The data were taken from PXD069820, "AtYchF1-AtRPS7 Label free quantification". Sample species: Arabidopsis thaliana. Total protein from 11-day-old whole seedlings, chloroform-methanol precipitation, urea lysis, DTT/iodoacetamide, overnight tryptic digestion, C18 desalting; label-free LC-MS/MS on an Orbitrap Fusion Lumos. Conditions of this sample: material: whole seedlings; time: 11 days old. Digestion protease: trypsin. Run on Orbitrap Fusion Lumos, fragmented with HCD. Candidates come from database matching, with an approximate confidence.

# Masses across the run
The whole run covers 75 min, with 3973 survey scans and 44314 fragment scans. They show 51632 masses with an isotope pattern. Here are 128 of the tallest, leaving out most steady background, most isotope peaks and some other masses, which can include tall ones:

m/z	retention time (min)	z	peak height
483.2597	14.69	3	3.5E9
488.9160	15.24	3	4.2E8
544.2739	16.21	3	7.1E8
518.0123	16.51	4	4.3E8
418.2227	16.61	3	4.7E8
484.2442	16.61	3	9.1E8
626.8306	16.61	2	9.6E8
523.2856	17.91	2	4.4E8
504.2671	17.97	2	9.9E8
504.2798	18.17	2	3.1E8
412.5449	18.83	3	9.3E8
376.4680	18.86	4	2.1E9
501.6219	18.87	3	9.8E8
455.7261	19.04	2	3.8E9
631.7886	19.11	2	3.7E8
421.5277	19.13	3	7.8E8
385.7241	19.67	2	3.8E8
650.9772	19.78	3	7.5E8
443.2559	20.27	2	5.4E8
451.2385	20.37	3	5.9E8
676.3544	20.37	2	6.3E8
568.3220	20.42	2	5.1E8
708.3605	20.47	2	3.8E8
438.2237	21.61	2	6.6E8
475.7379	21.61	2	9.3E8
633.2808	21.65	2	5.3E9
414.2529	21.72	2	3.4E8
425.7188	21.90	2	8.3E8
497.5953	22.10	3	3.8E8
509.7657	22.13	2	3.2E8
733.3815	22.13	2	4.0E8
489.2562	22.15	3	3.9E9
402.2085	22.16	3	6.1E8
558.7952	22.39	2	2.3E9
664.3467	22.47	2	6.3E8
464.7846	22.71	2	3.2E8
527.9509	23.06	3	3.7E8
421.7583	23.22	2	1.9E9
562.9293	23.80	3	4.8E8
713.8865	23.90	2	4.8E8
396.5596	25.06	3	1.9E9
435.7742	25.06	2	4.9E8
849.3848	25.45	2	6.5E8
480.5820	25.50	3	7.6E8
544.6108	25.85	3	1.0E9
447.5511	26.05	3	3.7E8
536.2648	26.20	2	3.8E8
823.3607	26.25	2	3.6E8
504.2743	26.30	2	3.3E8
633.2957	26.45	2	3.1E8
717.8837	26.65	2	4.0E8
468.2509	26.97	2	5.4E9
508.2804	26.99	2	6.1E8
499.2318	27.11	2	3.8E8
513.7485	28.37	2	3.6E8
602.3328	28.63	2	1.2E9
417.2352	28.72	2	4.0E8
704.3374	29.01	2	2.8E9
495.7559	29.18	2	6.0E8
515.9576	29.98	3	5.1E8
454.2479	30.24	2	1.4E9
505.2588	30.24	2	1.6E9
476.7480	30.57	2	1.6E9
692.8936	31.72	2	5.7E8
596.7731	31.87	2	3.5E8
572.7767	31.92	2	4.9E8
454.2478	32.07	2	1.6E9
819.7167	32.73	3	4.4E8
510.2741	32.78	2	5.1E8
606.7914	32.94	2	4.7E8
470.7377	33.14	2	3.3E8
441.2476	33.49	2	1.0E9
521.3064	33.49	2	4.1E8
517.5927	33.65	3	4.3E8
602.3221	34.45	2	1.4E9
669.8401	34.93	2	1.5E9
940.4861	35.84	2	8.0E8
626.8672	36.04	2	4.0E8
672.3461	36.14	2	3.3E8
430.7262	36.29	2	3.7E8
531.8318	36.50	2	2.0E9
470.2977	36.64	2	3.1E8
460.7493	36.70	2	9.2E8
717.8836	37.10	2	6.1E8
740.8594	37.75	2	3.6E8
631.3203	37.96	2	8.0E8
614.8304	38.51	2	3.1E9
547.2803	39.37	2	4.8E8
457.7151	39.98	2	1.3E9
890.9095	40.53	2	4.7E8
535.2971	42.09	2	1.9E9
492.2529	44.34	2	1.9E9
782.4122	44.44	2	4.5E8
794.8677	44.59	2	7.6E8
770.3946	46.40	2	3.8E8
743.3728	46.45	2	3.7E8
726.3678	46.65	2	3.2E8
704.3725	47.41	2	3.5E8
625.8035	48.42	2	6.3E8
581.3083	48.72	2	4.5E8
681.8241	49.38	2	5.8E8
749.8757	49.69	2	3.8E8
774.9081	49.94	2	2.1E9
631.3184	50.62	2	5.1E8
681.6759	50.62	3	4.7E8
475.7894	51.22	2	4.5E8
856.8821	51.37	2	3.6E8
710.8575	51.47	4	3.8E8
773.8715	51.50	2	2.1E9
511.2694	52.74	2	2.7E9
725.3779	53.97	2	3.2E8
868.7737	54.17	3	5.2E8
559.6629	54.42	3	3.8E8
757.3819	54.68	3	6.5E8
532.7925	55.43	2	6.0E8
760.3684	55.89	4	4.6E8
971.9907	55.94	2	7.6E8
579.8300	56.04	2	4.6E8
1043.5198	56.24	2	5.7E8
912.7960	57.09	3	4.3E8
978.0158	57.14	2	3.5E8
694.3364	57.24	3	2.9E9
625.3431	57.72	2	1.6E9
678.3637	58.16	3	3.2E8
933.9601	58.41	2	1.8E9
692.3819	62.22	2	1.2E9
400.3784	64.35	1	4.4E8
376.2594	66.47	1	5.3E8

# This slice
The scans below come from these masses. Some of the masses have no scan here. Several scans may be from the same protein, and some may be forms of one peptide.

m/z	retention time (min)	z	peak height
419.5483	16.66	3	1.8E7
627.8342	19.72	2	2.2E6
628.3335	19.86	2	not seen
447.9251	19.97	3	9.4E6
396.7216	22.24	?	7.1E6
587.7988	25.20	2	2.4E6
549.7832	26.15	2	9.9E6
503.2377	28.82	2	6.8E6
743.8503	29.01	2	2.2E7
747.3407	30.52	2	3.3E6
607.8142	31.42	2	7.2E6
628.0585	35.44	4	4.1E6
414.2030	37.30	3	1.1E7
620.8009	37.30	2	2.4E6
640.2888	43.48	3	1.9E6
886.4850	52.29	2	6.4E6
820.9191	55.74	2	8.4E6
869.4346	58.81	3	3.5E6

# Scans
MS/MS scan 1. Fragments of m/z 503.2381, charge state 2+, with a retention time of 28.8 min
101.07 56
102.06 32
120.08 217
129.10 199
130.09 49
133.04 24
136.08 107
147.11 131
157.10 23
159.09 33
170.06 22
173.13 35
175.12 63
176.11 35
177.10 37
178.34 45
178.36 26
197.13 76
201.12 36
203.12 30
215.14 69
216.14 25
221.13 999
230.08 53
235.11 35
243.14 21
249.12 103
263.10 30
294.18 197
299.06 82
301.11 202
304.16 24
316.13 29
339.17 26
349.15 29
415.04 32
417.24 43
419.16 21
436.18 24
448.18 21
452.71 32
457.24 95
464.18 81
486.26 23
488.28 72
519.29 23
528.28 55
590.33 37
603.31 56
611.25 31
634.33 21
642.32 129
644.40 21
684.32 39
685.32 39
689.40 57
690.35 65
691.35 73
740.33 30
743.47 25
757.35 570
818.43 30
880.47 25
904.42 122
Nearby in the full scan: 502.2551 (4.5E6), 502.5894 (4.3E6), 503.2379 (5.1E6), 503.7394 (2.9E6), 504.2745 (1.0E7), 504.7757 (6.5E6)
Peak annotations: {"147.11": "y1", "294.18": "y2", "457.24": "y3", "528.28": "y4", "642.32": "y5", "757.35": "y6", "904.42": "y7", "452.71": "y7++", "249.12": "b2", "129.10": "y1-H2O", "130.09": "y1-NH3", "740.33": "y6-NH3", "221.13": "a2", "230.08": "int. DN", "235.11": "int. AY", "263.10": "int. FD", "301.11": "int. DNA", "349.15": "int. NAY", "448.18": "int. FDNA", "464.18": "int. DNAY", "120.08": "immonium F", "136.08": "immonium Y"}
What it could be:
#1 TFDNAYFK | 99%
From: Peroxidase 45 (PER45, Q96522) (or a close relative)
Looks chimeric with: EISKDEISDALER (3+, m/z 502.26): y1 175.12, b2 243.14, y2 304.16, y3 417.24, y4 488.28, y5 603.31, y6 690.35

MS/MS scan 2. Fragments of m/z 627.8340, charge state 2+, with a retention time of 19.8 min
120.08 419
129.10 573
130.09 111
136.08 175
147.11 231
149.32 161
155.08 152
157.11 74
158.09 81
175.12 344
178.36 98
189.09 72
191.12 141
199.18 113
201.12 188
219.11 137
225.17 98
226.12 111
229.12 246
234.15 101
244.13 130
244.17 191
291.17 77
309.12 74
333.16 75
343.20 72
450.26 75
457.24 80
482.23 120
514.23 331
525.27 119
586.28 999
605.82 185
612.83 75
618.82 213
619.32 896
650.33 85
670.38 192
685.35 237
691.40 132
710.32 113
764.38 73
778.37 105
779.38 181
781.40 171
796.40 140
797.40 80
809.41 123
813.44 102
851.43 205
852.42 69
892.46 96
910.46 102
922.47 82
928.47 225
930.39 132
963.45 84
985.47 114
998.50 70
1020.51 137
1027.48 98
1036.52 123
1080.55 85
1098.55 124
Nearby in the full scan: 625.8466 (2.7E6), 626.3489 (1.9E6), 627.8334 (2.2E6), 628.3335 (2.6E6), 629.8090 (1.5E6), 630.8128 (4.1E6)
Peak annotations: {"175.12": "y1", "985.47": "y8", "1098.55": "y9", "781.40": "b6", "1080.55": "b9", "157.11": "y1-H2O", "158.09": "y1-NH3", "457.24": "y4-NH3", "764.38": "b6-NH3", "618.82": "precursor-H2O++", "619.32": "precursor-NH3++", "120.08": "immonium F", "136.08": "immonium Y"}
What it could be:
#1 RIYNFSPTTR | 90%
From: Peroxidase 45 (PER45, Q96522)
Looks chimeric with: FANAC[Carbamidomethyl]GAITTTK (2+, m/z 627.81): y1 147.11, b2 219.11, b3 333.16, y4 450.26, y7 691.40, y8 851.43, y9 922.47

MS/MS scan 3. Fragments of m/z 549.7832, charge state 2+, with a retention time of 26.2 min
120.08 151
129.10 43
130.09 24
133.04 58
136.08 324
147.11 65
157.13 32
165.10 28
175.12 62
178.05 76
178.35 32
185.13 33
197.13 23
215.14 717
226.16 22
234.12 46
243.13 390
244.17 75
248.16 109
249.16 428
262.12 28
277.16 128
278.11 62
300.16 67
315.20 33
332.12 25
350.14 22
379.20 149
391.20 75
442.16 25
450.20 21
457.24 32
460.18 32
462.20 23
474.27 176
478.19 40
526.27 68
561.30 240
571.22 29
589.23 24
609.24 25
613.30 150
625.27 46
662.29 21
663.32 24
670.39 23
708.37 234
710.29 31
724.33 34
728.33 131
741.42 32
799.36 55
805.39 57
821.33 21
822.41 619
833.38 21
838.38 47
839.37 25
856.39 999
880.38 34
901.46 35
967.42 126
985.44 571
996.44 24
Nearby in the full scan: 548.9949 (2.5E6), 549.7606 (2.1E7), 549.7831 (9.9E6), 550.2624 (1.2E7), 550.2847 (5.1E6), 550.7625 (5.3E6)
Peak annotations: {"175.12": "y1", "474.27": "y4", "561.30": "y5", "708.37": "y6", "822.41": "y7", "277.16": "b2", "391.20": "b3", "457.24": "y4-NH3", "805.39": "b7-H2O", "249.16": "a2", "120.08": "immonium F", "136.08": "immonium Y"}
What it could be:
#1 IYNFSPTTR | 99%
From: Peroxidase 45 (PER45, Q96522)
Looks chimeric with: IEGADSFMTK (2+, m/z 549.76): y1 147.11, b2 243.13, y2 248.16, b3 300.16, y3 379.20, y4 526.27, y5 613.30, y6 728.33, y7 799.36, y8 856.39

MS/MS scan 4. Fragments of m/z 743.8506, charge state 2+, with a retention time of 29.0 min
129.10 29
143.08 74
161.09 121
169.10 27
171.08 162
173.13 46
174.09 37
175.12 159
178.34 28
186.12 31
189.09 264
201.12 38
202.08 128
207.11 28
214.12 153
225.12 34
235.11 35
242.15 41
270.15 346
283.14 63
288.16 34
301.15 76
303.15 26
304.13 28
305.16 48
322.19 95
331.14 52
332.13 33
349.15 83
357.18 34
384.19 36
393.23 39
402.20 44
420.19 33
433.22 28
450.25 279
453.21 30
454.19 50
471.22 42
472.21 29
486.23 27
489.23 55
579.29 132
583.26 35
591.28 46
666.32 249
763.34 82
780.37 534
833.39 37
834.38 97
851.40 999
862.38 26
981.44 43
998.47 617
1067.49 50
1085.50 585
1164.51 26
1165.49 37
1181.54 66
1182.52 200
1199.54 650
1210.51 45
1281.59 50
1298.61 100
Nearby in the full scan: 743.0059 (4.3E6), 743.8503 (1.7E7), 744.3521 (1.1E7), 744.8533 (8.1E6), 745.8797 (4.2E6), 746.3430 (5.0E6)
Peak annotations: {"175.12": "y1", "322.19": "y2", "393.23": "y3", "450.25": "y4", "579.29": "y5", "666.32": "y6", "780.37": "y7", "851.40": "y8", "998.47": "y9", "1085.50": "y10", "1199.54": "y11", "1298.61": "y12", "189.09": "b2", "288.16": "b3", "402.20": "b4", "489.23": "b5", "305.16": "y2-NH3", "433.22": "y4-NH3", "763.34": "y7-NH3", "833.39": "y8-H2O", "834.38": "y8-NH3", "981.44": "y9-NH3", "1067.49": "y10-H2O", "1181.54": "y11-H2O", "1182.52": "y11-NH3", "591.28": "y11-H2O++", "1281.59": "y12-NH3", "171.08": "b2-H2O", "270.15": "b3-H2O", "384.19": "b4-H2O", "471.22": "b5-H2O", "472.21": "b5-NH3", "161.09": "a2", "173.13": "int. TV-CO", "174.09": "int. NS-CO", "186.12": "int. VN-CO", "201.12": "int. TV", "202.08": "int. NS", "207.11": "int. SF-CO", "214.12": "int. VN", "235.11": "int. SF", "283.14": "int. VNS-H2O", "301.15": "int. VNS", "331.14": "int. NSF-H2O", "349.15": "int. NSF", "420.19": "int. NSFA"}
What it could be:
#1 STVNSFANSEGAFR | 99%
From: Peroxidase 45 (PER45, Q96522)

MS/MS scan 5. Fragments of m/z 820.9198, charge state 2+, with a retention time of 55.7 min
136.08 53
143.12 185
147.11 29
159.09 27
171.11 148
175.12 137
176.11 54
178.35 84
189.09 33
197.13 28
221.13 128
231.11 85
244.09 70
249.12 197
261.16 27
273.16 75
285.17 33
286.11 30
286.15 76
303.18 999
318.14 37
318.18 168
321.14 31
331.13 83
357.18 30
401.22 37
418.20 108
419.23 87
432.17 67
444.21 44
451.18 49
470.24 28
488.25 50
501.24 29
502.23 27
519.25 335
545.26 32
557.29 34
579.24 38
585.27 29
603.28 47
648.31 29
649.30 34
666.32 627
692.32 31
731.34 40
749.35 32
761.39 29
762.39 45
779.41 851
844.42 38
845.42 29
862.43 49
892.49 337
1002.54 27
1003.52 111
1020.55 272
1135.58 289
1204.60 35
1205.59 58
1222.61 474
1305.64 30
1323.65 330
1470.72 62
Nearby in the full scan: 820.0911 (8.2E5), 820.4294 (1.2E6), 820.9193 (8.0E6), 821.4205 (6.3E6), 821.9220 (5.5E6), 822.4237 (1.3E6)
Peak annotations: {"175.12": "y1", "303.18": "y2", "418.20": "y3", "519.25": "y4", "666.32": "y5", "779.41": "y6", "892.49": "y7", "1020.55": "y8", "1135.58": "y9", "1222.61": "y10", "1323.65": "y11", "1470.72": "y12", "171.11": "b2", "318.18": "b3", "419.23": "b4", "749.35": "b7", "862.43": "b8", "285.17": "y2-H2O", "286.15": "y2-NH3", "501.24": "y4-H2O", "502.23": "y4-NH3", "648.31": "y5-H2O", "649.30": "y5-NH3", "761.39": "y6-H2O", "762.39": "y6-NH3", "1002.54": "y8-H2O", "1003.52": "y8-NH3", "1204.60": "y10-H2O", "1305.64": "y11-H2O", "401.22": "b4-H2O", "488.25": "b5-H2O", "603.28": "b6-H2O", "731.34": "b7-H2O", "844.42": "b8-H2O", "143.12": "a2", "189.09": "int. TS", "221.13": "int. FT-CO", "231.11": "int. FT-H2O", "244.09": "int. DQ", "249.12": "int. FT", "261.16": "int. LF", "331.13": "int. SDQ", "357.18": "int. DQI", "432.17": "int. TSDQ", "444.21": "int. SDQI", "451.18": "int. FTSD"}
What it could be:
#1 GLFTSDQILFTDQR | 99%
From: Peroxidase 45 (PER45, Q96522)

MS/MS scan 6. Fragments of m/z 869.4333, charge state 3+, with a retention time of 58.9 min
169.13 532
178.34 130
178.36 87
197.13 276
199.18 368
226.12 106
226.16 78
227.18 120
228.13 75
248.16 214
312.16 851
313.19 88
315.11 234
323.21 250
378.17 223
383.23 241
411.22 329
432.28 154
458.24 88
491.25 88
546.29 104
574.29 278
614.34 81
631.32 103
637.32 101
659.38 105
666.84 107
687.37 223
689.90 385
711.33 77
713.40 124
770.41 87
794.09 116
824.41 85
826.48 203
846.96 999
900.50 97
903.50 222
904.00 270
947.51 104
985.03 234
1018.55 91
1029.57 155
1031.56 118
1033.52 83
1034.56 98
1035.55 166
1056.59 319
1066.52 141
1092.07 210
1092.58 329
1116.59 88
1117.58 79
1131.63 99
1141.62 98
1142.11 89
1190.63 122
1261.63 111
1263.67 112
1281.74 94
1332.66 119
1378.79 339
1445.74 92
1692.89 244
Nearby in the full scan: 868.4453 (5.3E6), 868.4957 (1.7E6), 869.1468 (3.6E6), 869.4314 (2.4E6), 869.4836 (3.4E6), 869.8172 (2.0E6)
Peak annotations: {"711.33": "y6", "824.41": "y7", "1066.52": "y9"}
What it could be:
#1 ASVQSQLPQPEFNLNQLNGMFSR via the M+1 peak | 60%
From: Peroxidase 45 (PER45, Q96522), if the peptide is right

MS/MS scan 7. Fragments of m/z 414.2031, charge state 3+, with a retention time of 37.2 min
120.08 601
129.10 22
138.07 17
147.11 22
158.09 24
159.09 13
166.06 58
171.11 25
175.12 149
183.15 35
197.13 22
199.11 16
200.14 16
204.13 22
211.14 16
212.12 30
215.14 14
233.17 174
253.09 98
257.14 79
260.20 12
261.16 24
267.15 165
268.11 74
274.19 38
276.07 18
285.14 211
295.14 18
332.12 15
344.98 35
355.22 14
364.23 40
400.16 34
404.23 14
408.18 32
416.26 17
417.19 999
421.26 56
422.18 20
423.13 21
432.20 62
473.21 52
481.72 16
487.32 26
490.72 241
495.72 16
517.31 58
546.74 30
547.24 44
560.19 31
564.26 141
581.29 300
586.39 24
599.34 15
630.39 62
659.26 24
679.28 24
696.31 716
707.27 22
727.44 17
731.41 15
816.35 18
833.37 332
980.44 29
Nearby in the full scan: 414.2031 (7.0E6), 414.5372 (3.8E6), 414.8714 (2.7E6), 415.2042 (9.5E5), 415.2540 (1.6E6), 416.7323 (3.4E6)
Peak annotations: {"175.12": "y1", "274.19": "y2", "421.26": "y3", "581.29": "y4", "696.31": "y5", "833.37": "y6", "417.19": "y6++", "980.44": "y7", "490.72": "y7++", "564.26": "y8++", "261.16": "b2", "158.09": "y1-NH3", "404.23": "y3-NH3", "679.28": "y5-NH3", "816.35": "y6-NH3", "408.18": "y6-H2O++", "481.72": "y7-H2O++", "233.17": "a2", "253.09": "int. HD", "257.14": "int. FH-CO", "267.15": "int. FF-CO", "276.07": "int. DC[Carbamidomethyl]", "285.14": "int. FH", "295.14": "int. FF", "400.16": "int. FHD", "423.13": "int. DC[Carbamidomethyl]F", "432.20": "int. FFH", "560.19": "int. FHDC[Carbamidomethyl]", "120.08": "immonium F"}
What it could be:
#1 LFFHDC[Carbamidomethyl]FVR | 99%
From: Peroxidase 45 (PER45, Q96522) (or a close relative)

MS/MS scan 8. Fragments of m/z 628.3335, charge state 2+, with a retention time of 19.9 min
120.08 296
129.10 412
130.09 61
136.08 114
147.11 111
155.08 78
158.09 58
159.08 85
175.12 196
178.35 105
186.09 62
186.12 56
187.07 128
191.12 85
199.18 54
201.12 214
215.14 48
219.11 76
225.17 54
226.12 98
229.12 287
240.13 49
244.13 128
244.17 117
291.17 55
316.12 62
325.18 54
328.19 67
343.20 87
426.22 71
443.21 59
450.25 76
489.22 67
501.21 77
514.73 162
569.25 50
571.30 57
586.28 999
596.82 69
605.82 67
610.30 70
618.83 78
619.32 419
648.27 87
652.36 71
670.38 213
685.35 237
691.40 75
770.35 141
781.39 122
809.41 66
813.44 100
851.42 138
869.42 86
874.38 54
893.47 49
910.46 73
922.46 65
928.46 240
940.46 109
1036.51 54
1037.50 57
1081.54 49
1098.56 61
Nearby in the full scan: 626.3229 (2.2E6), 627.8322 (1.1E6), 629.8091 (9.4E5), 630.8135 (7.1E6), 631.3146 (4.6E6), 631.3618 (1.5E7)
Peak annotations: {"175.12": "y1", "489.22": "y4", "586.28": "y5", "685.35": "y6", "813.44": "y7", "928.46": "y8", "229.12": "b2", "328.19": "b3", "443.21": "b4", "670.38": "b6", "158.09": "y1-NH3", "569.25": "y5-NH3", "910.46": "y8-H2O", "652.36": "b6-H2O", "201.12": "a2", "619.32": "precursor-H2O++", "155.08": "int. PG", "244.13": "int. DK", "343.20": "int. VDK"}
What it could be:
#1 DLVDKVPPGC[Carbamidomethyl]R | 90%
From: Metacaspase-4 (AMC4, O64517)

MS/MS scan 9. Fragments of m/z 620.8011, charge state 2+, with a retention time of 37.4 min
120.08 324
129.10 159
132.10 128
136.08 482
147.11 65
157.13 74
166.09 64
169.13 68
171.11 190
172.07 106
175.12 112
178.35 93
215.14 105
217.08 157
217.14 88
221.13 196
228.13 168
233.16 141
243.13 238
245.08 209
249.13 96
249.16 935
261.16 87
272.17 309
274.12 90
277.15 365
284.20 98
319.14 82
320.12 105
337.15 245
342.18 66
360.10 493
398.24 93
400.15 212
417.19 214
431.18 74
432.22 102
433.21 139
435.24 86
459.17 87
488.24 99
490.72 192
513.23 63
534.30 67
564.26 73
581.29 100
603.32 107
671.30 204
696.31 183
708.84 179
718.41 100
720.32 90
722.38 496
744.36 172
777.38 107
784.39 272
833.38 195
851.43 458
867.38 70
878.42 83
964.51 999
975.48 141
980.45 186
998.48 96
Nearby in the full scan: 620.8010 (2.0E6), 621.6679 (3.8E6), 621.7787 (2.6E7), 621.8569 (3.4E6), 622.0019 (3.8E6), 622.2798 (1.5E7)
Same neutral mass as scan 7, in a different charge state and at about the same time. Recurring here: scan 7's y1, y4, y5, y6, y6++, y7, y7++ and y8++.
Peak annotations: {"175.12": "y1", "581.29": "y4", "696.31": "y5", "833.38": "y6", "417.19": "y6++", "980.45": "y7", "490.72": "y7++", "564.26": "y8++", "261.16": "b2", "233.16": "a2", "120.08": "immonium F"}
What it could be:
#1 LFFHDC[Carbamidomethyl]FVR | 99%
From: Peroxidase 45 (PER45, Q96522) (or a close relative)
Looks chimeric with: DEDVLGTLHED (2+, m/z 621.78): b2 245.08, b3 360.10, y3 400.15, b4 459.17, y4 513.23, y6 671.30, y7 784.39, y9 998.48

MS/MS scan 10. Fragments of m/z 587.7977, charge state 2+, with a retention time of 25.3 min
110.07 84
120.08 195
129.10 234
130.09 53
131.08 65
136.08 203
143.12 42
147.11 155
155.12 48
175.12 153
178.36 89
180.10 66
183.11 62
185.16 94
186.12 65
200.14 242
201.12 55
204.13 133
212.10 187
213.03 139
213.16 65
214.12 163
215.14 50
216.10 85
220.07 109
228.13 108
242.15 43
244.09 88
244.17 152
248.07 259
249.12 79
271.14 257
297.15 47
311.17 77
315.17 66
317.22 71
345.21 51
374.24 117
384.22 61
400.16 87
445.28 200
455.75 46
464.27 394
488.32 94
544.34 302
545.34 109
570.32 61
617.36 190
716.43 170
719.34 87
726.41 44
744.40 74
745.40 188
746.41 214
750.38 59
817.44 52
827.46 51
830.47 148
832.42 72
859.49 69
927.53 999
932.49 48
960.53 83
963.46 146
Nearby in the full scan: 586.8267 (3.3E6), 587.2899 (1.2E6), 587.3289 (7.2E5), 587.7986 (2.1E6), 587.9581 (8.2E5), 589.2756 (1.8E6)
Peak annotations: {"175.12": "y1", "488.32": "y4", "617.36": "y5", "716.43": "y6", "830.47": "y7", "927.53": "y8", "464.27": "y8++", "248.07": "b2", "455.75": "y8-NH3++", "220.07": "a2", "311.17": "int. PNV"}
What it could be:
#1 SC[Carbamidomethyl]PNVETIVR | 99%
From: Peroxidase 45 (PER45, Q96522) (or a close relative)

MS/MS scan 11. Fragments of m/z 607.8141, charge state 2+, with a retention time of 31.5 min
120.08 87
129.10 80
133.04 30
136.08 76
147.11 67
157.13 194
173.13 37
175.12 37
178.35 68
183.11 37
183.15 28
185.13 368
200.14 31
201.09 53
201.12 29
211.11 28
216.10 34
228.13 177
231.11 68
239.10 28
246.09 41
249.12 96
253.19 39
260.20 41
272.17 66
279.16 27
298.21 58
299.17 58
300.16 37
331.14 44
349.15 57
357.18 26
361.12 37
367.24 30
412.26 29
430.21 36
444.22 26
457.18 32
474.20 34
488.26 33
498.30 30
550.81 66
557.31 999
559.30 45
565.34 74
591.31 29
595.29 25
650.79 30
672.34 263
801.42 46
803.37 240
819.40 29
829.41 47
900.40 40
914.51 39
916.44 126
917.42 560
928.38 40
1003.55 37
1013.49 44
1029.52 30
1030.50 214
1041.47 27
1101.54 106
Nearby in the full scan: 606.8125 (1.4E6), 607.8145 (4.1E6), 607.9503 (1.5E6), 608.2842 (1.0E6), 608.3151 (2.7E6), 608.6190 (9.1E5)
Peak annotations: {"175.12": "y1", "272.17": "y2", "557.31": "y5", "279.16": "y5++", "672.34": "y6", "803.37": "y7", "917.42": "y8", "1030.50": "y9", "1101.54": "y10", "185.13": "b2", "298.21": "b3", "412.26": "b4", "900.40": "y8-NH3", "157.13": "a2", "200.14": "int. IN-CO", "228.13": "int. IN", "246.09": "int. NM", "299.17": "int. AIN", "361.12": "int. NMD", "430.21": "int. AINM", "474.20": "int. INMD"}
What it could be:
#1 IAINMDPTSPR | 99%
From: Peroxidase 45 (PER45, Q96522)

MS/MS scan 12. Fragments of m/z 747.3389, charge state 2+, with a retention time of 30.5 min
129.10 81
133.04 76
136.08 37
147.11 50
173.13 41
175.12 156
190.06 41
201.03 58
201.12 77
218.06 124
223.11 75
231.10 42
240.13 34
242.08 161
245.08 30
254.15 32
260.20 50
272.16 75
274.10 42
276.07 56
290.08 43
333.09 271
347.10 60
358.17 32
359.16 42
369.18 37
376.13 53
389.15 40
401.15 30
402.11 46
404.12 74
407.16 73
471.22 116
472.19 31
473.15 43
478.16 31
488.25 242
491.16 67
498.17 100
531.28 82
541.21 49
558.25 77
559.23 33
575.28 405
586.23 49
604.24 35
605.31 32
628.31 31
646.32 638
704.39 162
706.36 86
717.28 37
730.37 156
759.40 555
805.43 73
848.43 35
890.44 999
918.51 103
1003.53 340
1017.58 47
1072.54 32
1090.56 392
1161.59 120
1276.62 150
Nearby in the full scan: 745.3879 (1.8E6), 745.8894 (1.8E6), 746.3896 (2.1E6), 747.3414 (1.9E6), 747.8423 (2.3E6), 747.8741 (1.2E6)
Peak annotations: {"175.12": "y1", "488.25": "y4", "575.28": "y5", "646.32": "y6", "759.40": "y7", "890.44": "y8", "1003.53": "y9", "1090.56": "y10", "1161.59": "y11", "1276.62": "y12", "218.06": "b2", "333.09": "b3", "404.12": "b4", "491.16": "b5", "604.24": "b6", "471.22": "y4-NH3", "558.25": "y5-NH3", "628.31": "y6-H2O", "473.15": "b5-H2O", "586.23": "b6-H2O", "717.28": "b7-H2O", "190.06": "a2", "376.13": "a4", "173.13": "int. SI-CO", "201.12": "int. SI", "254.15": "int. ASI-H2O", "272.16": "int. ASI", "274.10": "int. DAS", "276.07": "int. C[Carbamidomethyl]D", "347.10": "int. C[Carbamidomethyl]DA", "133.04": "immonium C(cam)"}
What it could be:
#1 GC[Carbamidomethyl]DASIMIASPSER | 99%
From: Peroxidase 45 (PER45, Q96522)
Looks chimeric with: STC[Carbamidomethyl]EVLVTMQAQK (2+, m/z 747.87): y1 147.11, b4 478.16, y5 605.31, y6 706.36, y7 805.43, y8 918.51, y9 1017.58

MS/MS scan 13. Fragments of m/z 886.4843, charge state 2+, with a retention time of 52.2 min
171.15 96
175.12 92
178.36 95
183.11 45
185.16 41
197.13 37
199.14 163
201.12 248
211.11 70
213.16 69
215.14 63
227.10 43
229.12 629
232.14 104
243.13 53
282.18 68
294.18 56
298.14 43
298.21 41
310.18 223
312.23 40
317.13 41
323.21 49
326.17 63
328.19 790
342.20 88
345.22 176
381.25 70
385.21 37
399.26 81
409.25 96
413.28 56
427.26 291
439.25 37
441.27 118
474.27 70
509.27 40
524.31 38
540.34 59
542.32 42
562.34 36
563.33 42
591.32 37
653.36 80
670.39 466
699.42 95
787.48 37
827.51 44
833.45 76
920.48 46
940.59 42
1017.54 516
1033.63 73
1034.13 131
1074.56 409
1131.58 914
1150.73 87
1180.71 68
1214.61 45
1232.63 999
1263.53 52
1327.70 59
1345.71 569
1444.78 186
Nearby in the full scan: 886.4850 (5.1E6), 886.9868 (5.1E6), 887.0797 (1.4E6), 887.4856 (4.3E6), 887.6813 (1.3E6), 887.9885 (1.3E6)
Peak annotations: {"175.12": "y1", "232.14": "y2", "345.22": "y3", "474.27": "y4", "670.39": "y6", "833.45": "y7", "920.48": "y8", "1017.54": "y9", "509.27": "y9++", "1074.56": "y10", "1131.58": "y11", "1232.63": "y12", "1345.71": "y13", "1444.78": "y14", "229.12": "b2", "328.19": "b3", "427.26": "b4", "540.34": "b5", "653.36": "y6-NH3", "1214.61": "y12-H2O", "1327.70": "y13-H2O", "211.11": "b2-H2O", "310.18": "b3-H2O", "409.25": "b4-H2O", "201.12": "a2", "399.26": "a4", "171.15": "int. VV-CO", "185.16": "int. VL-CO", "197.13": "int. PV", "199.14": "int. VV", "213.16": "int. VL", "215.14": "int. LT", "243.13": "int. EL", "298.21": "int. VVV", "312.23": "int. VVL", "326.17": "int. PVE", "342.20": "int. VEL", "413.28": "int. VVLT"}
What it could be:
#1 EVVVLTGGPSYPVELGR | 99%
From: Peroxidase 45 (PER45, Q96522)

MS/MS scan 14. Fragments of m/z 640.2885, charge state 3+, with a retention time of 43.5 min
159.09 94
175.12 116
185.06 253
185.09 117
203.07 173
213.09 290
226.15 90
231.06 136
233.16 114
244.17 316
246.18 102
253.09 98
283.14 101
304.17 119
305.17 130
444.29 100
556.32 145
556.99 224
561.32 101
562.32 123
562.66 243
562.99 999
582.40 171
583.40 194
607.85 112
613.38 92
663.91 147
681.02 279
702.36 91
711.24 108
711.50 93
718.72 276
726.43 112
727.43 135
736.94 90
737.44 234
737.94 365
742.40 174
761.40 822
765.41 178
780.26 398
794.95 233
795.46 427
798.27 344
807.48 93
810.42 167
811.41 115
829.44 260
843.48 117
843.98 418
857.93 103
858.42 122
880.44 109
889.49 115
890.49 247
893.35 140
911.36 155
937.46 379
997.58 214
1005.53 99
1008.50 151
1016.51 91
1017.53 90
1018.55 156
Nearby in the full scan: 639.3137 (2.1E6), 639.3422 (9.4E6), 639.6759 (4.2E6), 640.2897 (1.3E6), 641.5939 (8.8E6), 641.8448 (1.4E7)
Peak annotations: {"246.18": "y2", "561.32": "y5", "765.41": "y7", "880.44": "y8", "937.46": "y9", "1008.50": "y10", "253.09": "b2", "711.24": "b6", "798.27": "b7", "911.36": "b8", "780.26": "b7-H2O", "893.35": "b8-H2O"}
What it could be:
#1 DHPDDMSLAGDGFDTVVK | 99%
From: Peroxidase 45 (PER45, Q96522)

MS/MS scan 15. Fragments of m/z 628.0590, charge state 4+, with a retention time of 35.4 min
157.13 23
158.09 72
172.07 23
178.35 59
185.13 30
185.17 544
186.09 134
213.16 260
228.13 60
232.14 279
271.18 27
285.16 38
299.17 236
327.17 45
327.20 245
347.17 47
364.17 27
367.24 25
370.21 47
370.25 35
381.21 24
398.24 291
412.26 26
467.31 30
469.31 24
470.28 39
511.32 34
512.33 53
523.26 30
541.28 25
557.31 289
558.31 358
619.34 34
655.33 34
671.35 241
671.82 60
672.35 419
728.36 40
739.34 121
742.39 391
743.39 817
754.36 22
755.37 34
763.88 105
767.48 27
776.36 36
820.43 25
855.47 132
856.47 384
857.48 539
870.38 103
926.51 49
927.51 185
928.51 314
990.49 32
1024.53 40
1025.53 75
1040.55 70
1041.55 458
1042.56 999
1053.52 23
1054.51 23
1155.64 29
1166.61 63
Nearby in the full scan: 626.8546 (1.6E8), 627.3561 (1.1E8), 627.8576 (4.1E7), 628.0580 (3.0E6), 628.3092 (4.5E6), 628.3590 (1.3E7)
Peak annotations: {"364.17": "y3", "776.36": "y7", "990.49": "y9", "671.82": "y13++", "728.36": "y14++", "763.88": "y15++", "820.43": "y16++", "523.26": "b5", "739.34": "b7", "870.38": "b8", "755.37": "y15-NH3++"}
What it could be:
#1 HGLSQTDMIALSGAHTIGFAHC[Carbamidomethyl]GK | 90%
From: Peroxidase 45 (PER45, Q96522) (or a close relative)
Looks chimeric with: VINALANPIDGR (2+, m/z 626.85): b2 213.16, y2 232.14, b3 327.20, y3 347.17, b4 398.24, b5 511.32, y5 557.31, y6 671.35, y7 742.39, y8 855.47, y9 926.51, y10 1040.55

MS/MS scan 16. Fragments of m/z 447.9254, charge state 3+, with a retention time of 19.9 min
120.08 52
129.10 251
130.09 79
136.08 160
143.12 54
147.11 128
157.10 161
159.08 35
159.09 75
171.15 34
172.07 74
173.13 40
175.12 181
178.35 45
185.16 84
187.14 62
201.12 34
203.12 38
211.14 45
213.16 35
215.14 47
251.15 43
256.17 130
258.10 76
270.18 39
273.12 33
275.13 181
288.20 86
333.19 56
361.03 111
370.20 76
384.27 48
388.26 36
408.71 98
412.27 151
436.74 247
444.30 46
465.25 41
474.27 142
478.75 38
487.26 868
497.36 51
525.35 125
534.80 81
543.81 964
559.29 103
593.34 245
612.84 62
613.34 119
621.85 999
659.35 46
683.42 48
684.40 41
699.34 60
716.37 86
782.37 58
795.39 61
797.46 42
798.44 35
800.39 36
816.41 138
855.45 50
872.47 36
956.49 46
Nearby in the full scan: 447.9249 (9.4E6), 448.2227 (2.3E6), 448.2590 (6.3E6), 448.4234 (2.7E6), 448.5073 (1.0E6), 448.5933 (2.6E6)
Peak annotations: {"175.12": "y1", "444.30": "y3", "872.47": "y8", "436.74": "y8++", "487.26": "y9++", "543.81": "y10++", "593.34": "y11++", "621.85": "y12++", "157.10": "b2", "256.17": "b3", "613.34": "y5-NH3", "855.45": "y8-NH3", "956.49": "y9-NH3", "478.75": "y9-NH3++", "534.80": "y10-H2O++", "612.84": "y12-H2O++", "129.10": "a2", "159.08": "int. TG", "172.07": "int. GN", "185.16": "int. VL-CO", "187.14": "int. LT-CO", "213.16": "int. VL", "215.14": "int. LT", "270.18": "int. GVL", "273.12": "int. TGN"}
What it could be:
#1 VGVLTGNAGEIRR | 99%
From: Peroxidase 45 (PER45, Q96522)

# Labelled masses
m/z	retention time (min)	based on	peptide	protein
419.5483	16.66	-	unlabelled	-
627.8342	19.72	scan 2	RIYNFSPTTR	PER45
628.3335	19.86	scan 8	DLVDKVPPGC[Carbamidomethyl]R	AMC4
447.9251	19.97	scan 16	VGVLTGNAGEIRR	PER45
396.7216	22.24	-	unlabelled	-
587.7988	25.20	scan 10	SC[Carbamidomethyl]PNVETIVR	PER45 (or a close relative)
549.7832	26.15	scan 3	IYNFSPTTR	PER45
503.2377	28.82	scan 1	TFDNAYFK	PER45 (or a close relative)
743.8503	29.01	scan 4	STVNSFANSEGAFR	PER45
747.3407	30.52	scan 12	GC[Carbamidomethyl]DASIMIASPSER	PER45
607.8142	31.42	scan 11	IAINMDPTSPR	PER45
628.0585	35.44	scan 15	HGLSQTDMIALSGAHTIGFAHC[Carbamidomethyl]GK	PER45 (or a close relative)
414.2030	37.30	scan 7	LFFHDC[Carbamidomethyl]FVR	PER45 (or a close relative)
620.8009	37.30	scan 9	LFFHDC[Carbamidomethyl]FVR	PER45 (or a close relative)
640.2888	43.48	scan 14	DHPDDMSLAGDGFDTVVK	PER45
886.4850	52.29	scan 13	EVVVLTGGPSYPVELGR	PER45
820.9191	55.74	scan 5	GLFTSDQILFTDQR	PER45
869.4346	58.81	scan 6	ASVQSQLPQPEFNLNQLNGMFSR via the M+1 peak (uncertain)	PER45, if the peptide is right

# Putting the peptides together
- Scans 1, 2, 3, 4, 5, 7, 9, 10, 11, 12, 13, 14, 15 and 16: 13 peptides of Peroxidase 45 (PER45, Q96522). These scans cover residues 35-44, 64-104, 131-147, 179-202, 206-215, 240-258, 265-278, 281-294 and 307-319 of its 325 residues. 4 of the peptides could also come from a close relative. Scan 6 may belong here too.